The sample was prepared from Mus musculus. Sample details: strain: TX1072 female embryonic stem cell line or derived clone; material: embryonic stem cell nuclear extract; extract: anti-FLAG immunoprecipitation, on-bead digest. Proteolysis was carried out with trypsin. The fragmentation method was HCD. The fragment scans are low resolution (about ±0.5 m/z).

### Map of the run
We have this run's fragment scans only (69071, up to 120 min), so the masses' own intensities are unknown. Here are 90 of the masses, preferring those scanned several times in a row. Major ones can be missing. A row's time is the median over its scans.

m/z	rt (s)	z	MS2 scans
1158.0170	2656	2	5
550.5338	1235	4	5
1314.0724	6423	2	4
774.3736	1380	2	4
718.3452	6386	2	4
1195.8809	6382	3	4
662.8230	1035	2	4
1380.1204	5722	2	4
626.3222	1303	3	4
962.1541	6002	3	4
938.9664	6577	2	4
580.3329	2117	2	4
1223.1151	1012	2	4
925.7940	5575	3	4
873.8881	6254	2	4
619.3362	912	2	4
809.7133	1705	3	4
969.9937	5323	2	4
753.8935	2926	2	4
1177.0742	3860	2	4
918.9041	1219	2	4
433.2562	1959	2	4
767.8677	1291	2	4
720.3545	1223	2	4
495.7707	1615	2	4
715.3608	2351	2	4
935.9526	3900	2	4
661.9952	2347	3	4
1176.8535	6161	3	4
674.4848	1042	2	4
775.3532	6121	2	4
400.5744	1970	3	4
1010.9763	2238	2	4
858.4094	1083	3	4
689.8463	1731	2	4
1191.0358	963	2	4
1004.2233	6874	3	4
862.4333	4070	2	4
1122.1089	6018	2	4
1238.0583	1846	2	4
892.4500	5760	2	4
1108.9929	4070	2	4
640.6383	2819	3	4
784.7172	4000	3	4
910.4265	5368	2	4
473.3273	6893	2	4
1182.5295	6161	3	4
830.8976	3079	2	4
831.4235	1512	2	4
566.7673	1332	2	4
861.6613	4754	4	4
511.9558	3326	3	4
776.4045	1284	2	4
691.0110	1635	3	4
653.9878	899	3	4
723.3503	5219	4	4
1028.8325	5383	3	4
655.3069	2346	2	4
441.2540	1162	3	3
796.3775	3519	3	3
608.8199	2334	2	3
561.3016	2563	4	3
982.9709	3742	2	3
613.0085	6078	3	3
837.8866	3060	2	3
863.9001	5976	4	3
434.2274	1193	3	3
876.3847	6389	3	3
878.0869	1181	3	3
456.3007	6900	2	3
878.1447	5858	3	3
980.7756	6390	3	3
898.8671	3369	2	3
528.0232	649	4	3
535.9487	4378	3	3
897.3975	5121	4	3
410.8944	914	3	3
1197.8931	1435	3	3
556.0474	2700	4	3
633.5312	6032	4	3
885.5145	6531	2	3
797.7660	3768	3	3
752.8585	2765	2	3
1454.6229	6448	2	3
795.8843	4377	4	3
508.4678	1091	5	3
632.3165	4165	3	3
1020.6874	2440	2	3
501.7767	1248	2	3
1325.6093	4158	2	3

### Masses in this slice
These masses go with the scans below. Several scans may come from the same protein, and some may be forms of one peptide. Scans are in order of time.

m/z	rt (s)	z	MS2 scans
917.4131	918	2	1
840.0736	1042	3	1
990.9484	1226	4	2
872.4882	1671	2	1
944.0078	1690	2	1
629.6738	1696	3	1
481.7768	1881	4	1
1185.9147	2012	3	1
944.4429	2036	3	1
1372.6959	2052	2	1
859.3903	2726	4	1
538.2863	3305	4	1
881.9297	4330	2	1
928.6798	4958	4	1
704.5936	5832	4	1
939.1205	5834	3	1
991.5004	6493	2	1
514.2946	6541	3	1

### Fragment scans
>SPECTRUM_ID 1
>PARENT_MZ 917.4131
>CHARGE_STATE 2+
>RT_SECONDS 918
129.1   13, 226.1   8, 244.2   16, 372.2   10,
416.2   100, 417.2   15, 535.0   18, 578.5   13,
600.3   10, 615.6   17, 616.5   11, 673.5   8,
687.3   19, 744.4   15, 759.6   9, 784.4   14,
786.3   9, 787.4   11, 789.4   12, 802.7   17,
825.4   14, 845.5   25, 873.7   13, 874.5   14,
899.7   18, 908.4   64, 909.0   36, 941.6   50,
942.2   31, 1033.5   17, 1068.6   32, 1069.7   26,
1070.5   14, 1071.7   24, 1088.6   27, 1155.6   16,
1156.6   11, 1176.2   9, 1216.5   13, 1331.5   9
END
Match: QGSETDQGADGTTGIPGSR (90%)
Source protein: CDK5 regulatory subunit associated protein 2 (Cdk5rap2, Q5SP75)
Marked peaks: 416.2 is y4 | 908.4 is precursor-H2O^2 | 1088.6 is y12 | 845.5 is y9 | 687.3 is y7 | 244.2 is y2-H2O | 417.2 is y4 13C | 874.5 is b9 | 1216.5 is y13 | 600.3 is b6-H2O | 786.3 is b8-NH3 | 1331.5 is y14

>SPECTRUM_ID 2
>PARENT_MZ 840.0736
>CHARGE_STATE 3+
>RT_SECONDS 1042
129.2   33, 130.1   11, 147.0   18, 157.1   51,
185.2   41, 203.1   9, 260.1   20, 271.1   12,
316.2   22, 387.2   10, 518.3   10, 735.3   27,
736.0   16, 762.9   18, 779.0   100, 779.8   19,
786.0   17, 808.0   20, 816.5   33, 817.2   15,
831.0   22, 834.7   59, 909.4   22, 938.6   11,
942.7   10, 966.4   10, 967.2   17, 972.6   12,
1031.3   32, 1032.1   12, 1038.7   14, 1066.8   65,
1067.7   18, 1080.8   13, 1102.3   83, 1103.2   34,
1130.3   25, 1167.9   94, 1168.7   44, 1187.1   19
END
Match: ALMAAEDKYSQKEDKYEEEIK (99%)
Source protein: a variant or close relative of Tropomyosin alpha-1 chain (Tpm1, P58771)
Marked peaks: 779.0 is y19^3 | 1167.9 is y19^2 | 1102.3 is y18^2 | 1066.8 is y17^2 | 157.1 is a2 | 185.2 is b2 | 816.5 is y20^3 | 129.2 is y1-H2O | 1031.3 is y16^2 | 735.3 is y18^3 | 1130.3 is b19^2 | 909.4 is y14^2 | 316.2 is b3 | 260.1 is y2 | 147.0 is y1 | 938.6 is y7 | 387.2 is b4 | 518.3 is y4 | 966.4 is y15^2

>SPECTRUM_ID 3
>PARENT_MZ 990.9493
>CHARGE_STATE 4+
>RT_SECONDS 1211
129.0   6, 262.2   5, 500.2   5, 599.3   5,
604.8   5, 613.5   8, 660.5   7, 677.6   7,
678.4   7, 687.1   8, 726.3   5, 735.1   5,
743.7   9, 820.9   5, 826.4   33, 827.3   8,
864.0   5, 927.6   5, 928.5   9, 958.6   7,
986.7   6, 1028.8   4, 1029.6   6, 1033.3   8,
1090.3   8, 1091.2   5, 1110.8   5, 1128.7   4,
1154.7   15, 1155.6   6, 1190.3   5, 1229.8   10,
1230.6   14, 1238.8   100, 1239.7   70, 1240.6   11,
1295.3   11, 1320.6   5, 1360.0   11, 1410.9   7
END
Match: GKQADVADQQTTELPAENGETENQSPASEEEKEAKSD (90%)
Source protein: Non-histone chromosomal protein HMG-14 (Hmgn1, P18608)
Marked peaks: 1238.8 is y23^2 | 826.4 is y23^3 | 1154.7 is y21^2 or y32^3 | 1360.0 is y25^2 | 1295.3 is y24^2 | 1229.8 is y23-H2O^2 | 743.7 is b14^2 | 687.1 is b13^2 | 1090.3 is y20^2 | 986.7 is precursor-H2O^4 | 599.3 is b6 | 500.2 is b5 | 1190.3 is y22^2 | 864.0 is y24^3

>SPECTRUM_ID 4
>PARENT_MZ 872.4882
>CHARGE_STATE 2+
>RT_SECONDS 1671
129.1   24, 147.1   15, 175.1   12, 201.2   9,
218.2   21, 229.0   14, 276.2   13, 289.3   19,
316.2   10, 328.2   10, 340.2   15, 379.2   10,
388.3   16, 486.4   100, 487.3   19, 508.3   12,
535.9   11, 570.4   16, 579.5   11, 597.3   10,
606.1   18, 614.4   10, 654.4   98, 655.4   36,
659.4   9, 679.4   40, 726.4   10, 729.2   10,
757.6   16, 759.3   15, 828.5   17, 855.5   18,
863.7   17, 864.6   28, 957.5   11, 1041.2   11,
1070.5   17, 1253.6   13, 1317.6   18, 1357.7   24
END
Match: unidentified

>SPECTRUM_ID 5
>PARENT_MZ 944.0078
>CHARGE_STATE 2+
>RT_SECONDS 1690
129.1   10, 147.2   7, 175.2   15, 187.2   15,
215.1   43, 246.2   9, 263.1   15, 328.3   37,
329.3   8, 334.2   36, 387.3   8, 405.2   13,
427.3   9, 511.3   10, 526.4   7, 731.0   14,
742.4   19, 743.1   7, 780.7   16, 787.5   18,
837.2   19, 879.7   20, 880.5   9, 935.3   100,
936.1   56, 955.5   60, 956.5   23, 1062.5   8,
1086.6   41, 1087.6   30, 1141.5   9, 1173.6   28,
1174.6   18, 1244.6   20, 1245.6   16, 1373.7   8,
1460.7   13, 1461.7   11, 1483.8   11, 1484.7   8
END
Match: TLIVSEASPENGKESVVK (99%)
Source protein: G-protein coupled receptor-associated sorting protein 1 (Gprasp1, Q5U4C1)
Marked peaks: 935.3 is precursor-H2O^2 | 215.1 is b2 | 1086.6 is y10 | 328.3 is b3 | 1087.6 is y10 13C | 1173.6 is y11 | 1244.6 is y12 | 837.2 is y16^2 | 1174.6 is y11 13C | 780.7 is y15^2 | 1245.6 is y12 13C | 187.2 is a2 | 731.0 is y14^2 | 1460.7 is y14 | 1461.7 is y14 13C | 129.1 is y1-H2O | 427.3 is b4 | 1141.5 is b11 | 246.2 is y2 | 1373.7 is y13 | 147.2 is y1

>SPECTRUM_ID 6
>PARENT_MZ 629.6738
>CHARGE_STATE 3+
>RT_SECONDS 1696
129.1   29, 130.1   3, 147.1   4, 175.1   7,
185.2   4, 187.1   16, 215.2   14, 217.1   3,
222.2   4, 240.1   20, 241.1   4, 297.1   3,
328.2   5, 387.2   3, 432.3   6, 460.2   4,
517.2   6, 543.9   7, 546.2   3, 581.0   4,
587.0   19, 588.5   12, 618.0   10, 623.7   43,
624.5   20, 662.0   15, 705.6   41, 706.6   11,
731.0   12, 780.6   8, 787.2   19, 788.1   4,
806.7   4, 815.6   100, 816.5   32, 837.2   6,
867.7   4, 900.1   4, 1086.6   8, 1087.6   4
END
Same neutral mass as scan 5, in a different charge state and at about the same time. Shared peaks include scan 5's b2, y1, y10, y14^2, y15^2 and y16^2.
Match: TLIVSEASPENGKESVVK (90%)
Source protein: G-protein coupled receptor-associated sorting protein 1 (Gprasp1, Q5U4C1)
Marked peaks: 623.7 is precursor-H2O^3 | 129.1 is y1-H2O | 587.0 is y11^2 | 187.1 is a2 | 215.2 is b2 | 731.0 is y14^2 | 780.6 is y15^2 | 1086.6 is y10 | 543.9 is y10^2 | 432.3 is y4 | 837.2 is y16^2 | 1087.6 is y10 13C | 147.1 is y1

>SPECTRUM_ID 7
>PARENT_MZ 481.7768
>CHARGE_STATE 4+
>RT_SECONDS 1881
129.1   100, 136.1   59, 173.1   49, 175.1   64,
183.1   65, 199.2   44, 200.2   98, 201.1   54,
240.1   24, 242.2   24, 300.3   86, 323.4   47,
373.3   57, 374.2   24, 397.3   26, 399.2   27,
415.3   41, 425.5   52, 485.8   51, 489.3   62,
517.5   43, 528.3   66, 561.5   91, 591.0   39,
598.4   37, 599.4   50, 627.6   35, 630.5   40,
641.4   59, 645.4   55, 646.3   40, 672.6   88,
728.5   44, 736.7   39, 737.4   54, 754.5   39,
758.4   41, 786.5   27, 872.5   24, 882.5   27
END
Match: REEIIIQKEVSPEVVR (99%)
Source protein: Zinc finger CCCH domain-containing protein 13 (Zc3h13, E9Q784)
Marked peaks: 129.1 is a1 | 528.3 is b4 | 175.1 is y1 | 641.4 is b5 | 373.3 is y3 | 599.4 is y5 | 415.3 is b3 | 754.5 is b6 | 882.5 is b7 | 397.3 is b3-H2O

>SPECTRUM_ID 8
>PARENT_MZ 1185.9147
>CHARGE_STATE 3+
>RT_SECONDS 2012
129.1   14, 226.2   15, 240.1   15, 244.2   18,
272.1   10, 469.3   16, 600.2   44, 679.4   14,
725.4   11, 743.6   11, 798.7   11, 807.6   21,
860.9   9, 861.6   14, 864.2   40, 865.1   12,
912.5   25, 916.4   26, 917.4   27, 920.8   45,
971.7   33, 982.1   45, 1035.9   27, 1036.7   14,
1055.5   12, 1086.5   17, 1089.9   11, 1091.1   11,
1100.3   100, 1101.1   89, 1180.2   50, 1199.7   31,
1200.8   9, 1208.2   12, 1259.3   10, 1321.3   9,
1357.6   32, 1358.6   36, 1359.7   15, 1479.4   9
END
Match: KEPLEKQADSETKEIITEEPSEEEADMPKPK (90%)
Source protein: Nucleolar RNA helicase 2 (Ddx21, Q9JIK5)
Marked peaks: 1180.2 is precursor-H2O^3 | 920.8 is b16^2 | 600.2 is y5 | 864.2 is b15^2 | 1357.6 is y12 | 1035.9 is b18^2 | 807.6 is b14^2 | 244.2 is y2 | 469.3 is y4 | 240.1 is b2-H2O | 226.2 is y2-H2O | 129.1 is y1-H2O | 1091.1 is b19-H2O^2 | 725.4 is b6 | 1259.3 is y22^2 | 1321.3 is b23^2

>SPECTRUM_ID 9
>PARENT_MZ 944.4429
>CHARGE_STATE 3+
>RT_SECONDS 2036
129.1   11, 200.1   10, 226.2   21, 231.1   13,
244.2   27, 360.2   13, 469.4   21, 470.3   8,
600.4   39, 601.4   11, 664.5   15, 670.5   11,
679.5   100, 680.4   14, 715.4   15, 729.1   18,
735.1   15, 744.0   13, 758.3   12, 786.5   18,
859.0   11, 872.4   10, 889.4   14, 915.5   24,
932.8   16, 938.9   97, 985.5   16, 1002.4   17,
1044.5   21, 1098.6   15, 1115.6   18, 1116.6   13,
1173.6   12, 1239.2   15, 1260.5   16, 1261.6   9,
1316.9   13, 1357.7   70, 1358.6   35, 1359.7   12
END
Relative to scan 8, this peptide measures about 724.42 Da lighter. Shared peaks include scan 8's y2, y4, y5 and y12.
Match: QADSETKEIITEEPSEEEADMPKPK (99%)
Source protein: Nucleolar RNA helicase 2 (Ddx21, Q9JIK5)
Marked peaks: 679.5 is y12^2 | 938.9 is precursor-H2O^3 | 1357.7 is y12 | 600.4 is y5 | 1358.6 is y12 13C | 244.2 is y2 | 915.5 is y8 | 226.2 is y2-H2O | 469.4 is y4 | 1044.5 is y9 | 729.1 is b13-H2O^2 | 786.5 is y7 | 1115.6 is b10 | 1002.4 is b9 | 1260.5 is y11 | 985.5 is b9-NH3 | 715.4 is y6 | 664.5 is b12-H2O^2 | 735.1 is y13-H2O^2 | 1098.6 is b10-NH3 | 889.4 is b8 | 744.0 is y13^2 | 1316.9 is y23^2 | 1173.6 is y10 | 859.0 is y15^2 | 129.1 is y1-H2O | 601.4 is y5 13C | 670.5 is y12-H2O^2 | 200.1 is b2 | 872.4 is b8-NH3 | 1261.6 is y11 13C | 470.3 is y4 13C

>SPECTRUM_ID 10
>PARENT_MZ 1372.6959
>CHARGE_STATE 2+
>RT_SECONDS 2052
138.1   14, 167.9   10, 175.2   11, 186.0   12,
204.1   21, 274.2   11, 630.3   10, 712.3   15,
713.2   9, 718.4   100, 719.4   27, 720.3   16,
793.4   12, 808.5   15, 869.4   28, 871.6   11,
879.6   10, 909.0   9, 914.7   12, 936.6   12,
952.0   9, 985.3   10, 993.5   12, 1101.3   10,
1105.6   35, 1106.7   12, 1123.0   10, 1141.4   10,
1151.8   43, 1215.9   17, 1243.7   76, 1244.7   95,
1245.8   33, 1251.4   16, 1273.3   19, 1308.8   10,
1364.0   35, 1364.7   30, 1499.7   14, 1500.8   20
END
Match: AENKPGDENANAAEVEPEAPLVVRPK (90%)
Source protein: G-protein coupled receptor-associated sorting protein 1 (Gprasp1, Q5U4C1)
Marked peaks: 1151.8 is y22^2 | 1105.6 is y10 | 1364.0 is precursor-H2O^2 | 1215.9 is y23^2 | 1251.4 is b24^2 | 712.3 is b7 | 808.5 is y7 | 1106.7 is y10 13C | 879.6 is y8 | 713.2 is b7 13C

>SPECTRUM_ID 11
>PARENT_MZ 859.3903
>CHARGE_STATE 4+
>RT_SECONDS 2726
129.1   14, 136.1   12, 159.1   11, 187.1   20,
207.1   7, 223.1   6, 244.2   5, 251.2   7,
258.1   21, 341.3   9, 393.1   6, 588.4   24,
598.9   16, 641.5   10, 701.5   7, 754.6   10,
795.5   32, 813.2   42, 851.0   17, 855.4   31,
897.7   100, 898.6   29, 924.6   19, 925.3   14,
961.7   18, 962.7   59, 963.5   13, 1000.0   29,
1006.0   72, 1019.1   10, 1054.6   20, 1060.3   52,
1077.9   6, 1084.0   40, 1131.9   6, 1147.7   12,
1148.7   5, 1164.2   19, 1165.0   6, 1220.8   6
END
Match: GEAYENSDFKWADKPSGSPSFWNRDEASTR (90%)
Source protein: G-protein coupled receptor-associated sorting protein 1 (Gprasp1, Q5U4C1)
Marked peaks: 897.7 is y16^2 | 962.7 is y25^3 | 1060.3 is y27^3 | 1084.0 is y28^3 | 258.1 is b3 | 187.1 is b2 | 1054.6 is y19^2 | 924.6 is y24^3 | 961.7 is y17^2 | 598.9 is y16^3 | 1147.7 is y20^2 | 136.1 is imm Y | 159.1 is imm W | 1019.1 is y18^2 | 641.5 is y10^2 or y17^3 | 393.1 is a4

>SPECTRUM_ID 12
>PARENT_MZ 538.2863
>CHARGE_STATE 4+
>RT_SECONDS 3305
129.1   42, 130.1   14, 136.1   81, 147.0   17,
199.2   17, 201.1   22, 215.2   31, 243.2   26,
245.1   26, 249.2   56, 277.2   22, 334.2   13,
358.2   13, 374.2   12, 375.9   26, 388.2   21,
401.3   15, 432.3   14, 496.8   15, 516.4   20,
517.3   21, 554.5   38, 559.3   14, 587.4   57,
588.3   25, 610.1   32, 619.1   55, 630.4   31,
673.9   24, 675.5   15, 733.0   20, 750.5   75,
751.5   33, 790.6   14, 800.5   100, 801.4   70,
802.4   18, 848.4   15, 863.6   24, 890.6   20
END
Match: LEKSIDDLEDELYAQKLK (99%)
Source protein: Tropomyosin alpha-1 chain (Tpm1, P58771)
Marked peaks: 136.1 is imm Y | 750.5 is y6 | 587.4 is y5 | 619.1 is y10^2 | 129.1 is y1-H2O | 554.5 is y9^2 | 751.5 is y6 13C | 215.2 is a2 | 375.9 is y6^2 | 243.2 is b2 | 588.3 is y5 13C | 863.6 is y7 | 388.2 is y3 | 516.4 is y4 | 733.0 is y12^2 | 890.6 is y15^2 | 147.0 is y1 | 496.8 is y8^2 | 675.5 is y11^2 | 401.3 is b7^2 | 790.6 is y13^2 | 432.3 is y7^2

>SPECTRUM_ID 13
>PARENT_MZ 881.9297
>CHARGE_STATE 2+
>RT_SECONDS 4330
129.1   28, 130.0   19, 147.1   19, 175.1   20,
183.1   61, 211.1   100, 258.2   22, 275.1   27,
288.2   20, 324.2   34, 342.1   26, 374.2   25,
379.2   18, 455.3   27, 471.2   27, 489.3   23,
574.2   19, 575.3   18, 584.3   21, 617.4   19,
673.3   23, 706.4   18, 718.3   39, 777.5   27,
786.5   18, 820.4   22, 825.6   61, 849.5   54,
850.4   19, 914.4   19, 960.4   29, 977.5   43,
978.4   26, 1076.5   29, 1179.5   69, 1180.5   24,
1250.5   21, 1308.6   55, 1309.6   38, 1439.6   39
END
Match: LPLMECVQMTQDVQK (99%)
Source protein: ATP-dependent 6-phosphofructokinase, platelet type (Pfkp, Q9WUA3)
Marked peaks: 211.1 is b2 | 1179.5 is y10 | 825.6 is y14^2 | 183.1 is a2 | 1308.6 is y11 | 849.5 is y7 | 977.5 is y8 | 718.3 is y6 | 1439.6 is y12 | 1309.6 is y11 13C | 324.2 is b3 | 1076.5 is y9 | 960.4 is y8-NH3 | 129.1 is y1-H2O | 471.2 is y4-H2O | 455.3 is b4 | 275.1 is y2 | 978.4 is y8 13C | 374.2 is y3 | 1180.5 is y10 13C | 489.3 is y4 | 258.2 is y2-NH3 | 584.3 is b5 | 914.4 is b8 | 617.4 is y5 | 147.1 is y1 | 850.4 is y7 13C | 786.5 is b7

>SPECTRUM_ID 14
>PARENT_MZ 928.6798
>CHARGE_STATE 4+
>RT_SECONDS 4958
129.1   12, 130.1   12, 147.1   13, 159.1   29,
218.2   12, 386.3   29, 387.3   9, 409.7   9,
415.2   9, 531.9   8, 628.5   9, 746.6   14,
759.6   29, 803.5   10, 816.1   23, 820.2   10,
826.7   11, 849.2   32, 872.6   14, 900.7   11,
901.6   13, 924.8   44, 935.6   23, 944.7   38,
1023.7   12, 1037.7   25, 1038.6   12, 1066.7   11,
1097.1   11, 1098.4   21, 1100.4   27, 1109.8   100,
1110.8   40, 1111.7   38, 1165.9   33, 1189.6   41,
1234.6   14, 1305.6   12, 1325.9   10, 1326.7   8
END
Match: REEFRPEAEEEDIIGSWFWAGDEDRFEPAAK (99%)
Source protein: G-protein coupled receptor-associated sorting protein 1 (Gprasp1, Q5U4C1)
Marked peaks: 1109.8 is b27^3 | 1189.6 is b30^3 | 944.7 is b16^2 | 1165.9 is b29^3 | 159.1 is imm W | 759.6 is b12^2 | 386.3 is y4 | 1037.7 is b17^2 | 935.6 is b16-H2O^2 | 816.1 is b13^2 | 1098.4 is y19^2 | 872.6 is b14^2 | 1234.6 is y11 | 746.6 is y13^2 | 147.1 is y1 | 129.1 is a1 or y1-H2O | 218.2 is y2 | 1305.6 is y12 | 1066.7 is b26^3 | 820.2 is y14^2 | 1325.9 is b22^2 | 387.3 is y4 13C | 409.7 is y7^2 | 415.2 is b3 | 531.9 is y9^2

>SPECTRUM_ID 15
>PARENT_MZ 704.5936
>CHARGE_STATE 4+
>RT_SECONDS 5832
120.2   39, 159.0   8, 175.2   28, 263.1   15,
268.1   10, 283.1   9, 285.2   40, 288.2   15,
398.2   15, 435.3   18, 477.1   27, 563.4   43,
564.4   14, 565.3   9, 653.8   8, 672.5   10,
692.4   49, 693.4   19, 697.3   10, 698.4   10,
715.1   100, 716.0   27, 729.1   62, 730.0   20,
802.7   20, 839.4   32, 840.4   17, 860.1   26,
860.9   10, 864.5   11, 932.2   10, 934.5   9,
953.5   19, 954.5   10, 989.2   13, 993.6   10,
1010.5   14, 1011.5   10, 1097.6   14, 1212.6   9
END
Match: FHLDLTHPVED(-18.01)GIFDSGNFEQFLR (40%); FHLDLTHPVE(-18.01)DGIFDSGNFEQFLR (35%); FHLD(-18.01)LTHPVEDGIFDSGNFEQFLR (10%); FHLDLT(-18.01)HPVEDGIFDSGNFEQFLR (5%); something else (10%)
The fragments leave the site open.
Source protein: Ribosomal protein eL22-like 1 (Rpl22l1, Q9D7S7)
Marked peaks (top candidate): 729.1 is b13^2 | 692.4 is y5 | 563.4 is y4 | 285.2 is b2 | 120.2 is imm F | 839.4 is y6 | 175.2 is y1 | 860.1 is b15^2 | 802.7 is b14^2 | 953.5 is y7 | 693.4 is y5 13C | 435.3 is y3 | 840.4 is y6 13C | 398.2 is b3 | 288.2 is y2 | 1097.6 is y9 | 564.4 is y4 13C | 1010.5 is y8 | 989.2 is b18^2 | 864.5 is b7 | 993.6 is y8-NH3 | 697.3 is y18^3 | 672.5 is b12^2 | 954.5 is y7 13C | 932.2 is b17^2 | 1011.5 is y8 13C | 1212.6 is y10

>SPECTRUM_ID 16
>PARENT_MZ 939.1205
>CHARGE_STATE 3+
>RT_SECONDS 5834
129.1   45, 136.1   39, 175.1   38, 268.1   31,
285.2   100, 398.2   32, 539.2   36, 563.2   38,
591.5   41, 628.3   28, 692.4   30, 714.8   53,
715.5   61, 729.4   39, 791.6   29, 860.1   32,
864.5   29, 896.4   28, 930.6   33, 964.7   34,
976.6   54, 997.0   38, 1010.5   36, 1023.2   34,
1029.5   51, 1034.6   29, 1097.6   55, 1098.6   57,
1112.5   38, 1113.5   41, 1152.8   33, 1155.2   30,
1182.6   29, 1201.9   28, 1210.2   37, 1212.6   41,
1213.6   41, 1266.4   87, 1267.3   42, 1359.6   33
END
Match: FHLDLTHPVED(-18.01)GIFDSGNFEQFLR (20%); FHLDLTHPVE(-18.01)DGIFDSGNFEQFLR (15%); something else (65%)
The fragments leave the site open.
Source protein: Ribosomal protein eL22-like 1 (Rpl22l1, Q9D7S7), if the peptide is right
Marked peaks (top candidate): 285.2 is b2 | 1266.4 is y22^2 | 1097.6 is y9 | 976.6 is y17^2 | 1212.6 is y10 | 563.2 is y4 | 175.1 is y1 | 1010.5 is y8 | 1359.6 is y11 | 398.2 is b3 | 860.1 is b15^2 | 692.4 is y5 | 864.5 is b7

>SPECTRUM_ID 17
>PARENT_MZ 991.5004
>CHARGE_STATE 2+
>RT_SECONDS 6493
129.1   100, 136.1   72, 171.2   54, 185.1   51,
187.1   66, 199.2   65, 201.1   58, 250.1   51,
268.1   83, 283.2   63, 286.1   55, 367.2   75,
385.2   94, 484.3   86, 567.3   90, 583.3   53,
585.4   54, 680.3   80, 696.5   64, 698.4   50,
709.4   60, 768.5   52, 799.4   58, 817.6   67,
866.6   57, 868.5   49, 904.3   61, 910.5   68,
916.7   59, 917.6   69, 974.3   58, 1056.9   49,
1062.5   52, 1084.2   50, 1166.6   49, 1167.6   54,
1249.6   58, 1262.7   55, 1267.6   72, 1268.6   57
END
Match: SSLVNESEGAAAGAGVPGPGVR (35%); something else (65%)
Source protein: Transcription factor 7 (Tcf7, Q00417), if the peptide is right
Marked peaks: 484.3 is b5-NH3 | 974.3 is b10 | 866.6 is y10

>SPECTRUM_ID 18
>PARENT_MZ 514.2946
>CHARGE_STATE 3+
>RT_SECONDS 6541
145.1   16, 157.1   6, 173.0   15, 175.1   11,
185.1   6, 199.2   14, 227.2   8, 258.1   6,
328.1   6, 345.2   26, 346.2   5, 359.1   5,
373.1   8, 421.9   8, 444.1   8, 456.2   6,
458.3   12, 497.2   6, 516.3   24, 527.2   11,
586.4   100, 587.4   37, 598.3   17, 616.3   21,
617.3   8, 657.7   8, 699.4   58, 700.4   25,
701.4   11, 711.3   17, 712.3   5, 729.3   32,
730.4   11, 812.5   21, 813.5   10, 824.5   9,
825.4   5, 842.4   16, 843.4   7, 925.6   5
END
Match: TAADDAALLLAGLGLR (99%)
Source protein: Wilms tumor protein 1-interacting protein (Wtip, Q7TQJ8)
Marked peaks: 586.4 is y6 | 699.4 is y7 | 587.4 is y6 13C | 729.3 is b8 | 345.2 is y3 | 700.4 is y7 13C | 812.5 is y8 | 616.3 is b7 | 711.3 is b8-H2O or y15-H2O^2 | 842.4 is b9 | 145.1 is a2 | 173.0 is b2 | 458.3 is y4 | 730.4 is b8 13C | 175.1 is y1 | 527.2 is b6-H2O | 813.5 is y8 13C | 617.3 is b7 13C | 421.9 is b9^2 | 843.4 is b9 13C | 328.1 is y3-NH3 | 258.1 is y5^2 | 456.2 is b5-H2O | 157.1 is y1-H2O | 359.1 is b4 | 925.6 is y9

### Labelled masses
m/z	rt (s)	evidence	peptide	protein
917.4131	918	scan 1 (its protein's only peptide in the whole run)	QGSETDQGADGTTGIPGSR	Cdk5rap2 (rests on one peptide)
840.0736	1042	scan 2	ALMAAEDKYSQKEDKYEEEIK	a variant or close relative of Tpm1
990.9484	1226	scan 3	GKQADVADQQTTELPAENGETENQSPASEEEKEAKSD	Hmgn1
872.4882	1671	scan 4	unknown	-
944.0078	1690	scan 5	TLIVSEASPENGKESVVK	Gprasp1
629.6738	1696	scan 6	TLIVSEASPENGKESVVK	Gprasp1
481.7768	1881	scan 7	REEIIIQKEVSPEVVR	Zc3h13
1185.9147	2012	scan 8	KEPLEKQADSETKEIITEEPSEEEADMPKPK	Ddx21
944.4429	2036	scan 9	QADSETKEIITEEPSEEEADMPKPK	Ddx21
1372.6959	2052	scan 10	AENKPGDENANAAEVEPEAPLVVRPK	Gprasp1
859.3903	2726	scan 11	GEAYENSDFKWADKPSGSPSFWNRDEASTR	Gprasp1
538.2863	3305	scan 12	LEKSIDDLEDELYAQKLK	Tpm1
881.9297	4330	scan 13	LPLMECVQMTQDVQK	Pfkp
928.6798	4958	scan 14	REEFRPEAEEEDIIGSWFWAGDEDRFEPAAK	Gprasp1
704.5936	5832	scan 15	FHLDLTHPVED(-18.01)GIFDSGNFEQFLR (site uncertain)	Rpl22l1
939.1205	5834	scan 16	FHLDLTHPVED(-18.01)GIFDSGNFEQFLR (only a guess)	Rpl22l1, if the peptide is right
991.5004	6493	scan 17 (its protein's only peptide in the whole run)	SSLVNESEGAAAGAGVPGPGVR (only a guess)	Tcf7, if the peptide is right (rests on one peptide)
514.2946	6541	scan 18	TAADDAALLLAGLGLR	Wtip

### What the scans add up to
- Scans 2 and 12: 2 peptides of Tropomyosin alpha-1 chain (Tpm1, P58771) or of its close relatives.
- Scans 5, 6, 10, 11 and 14: 4 peptides of G-protein coupled receptor-associated sorting protein 1 (Gprasp1, Q5U4C1). These scans cover residues 14-39, 181-210, 763-793 and 916-933 of its 1347 residues.
- Scans 8 and 9: 2 peptides of Nucleolar RNA helicase 2 (Ddx21, Q9JIK5). These scans cover residues 98-128 of its 851 residues.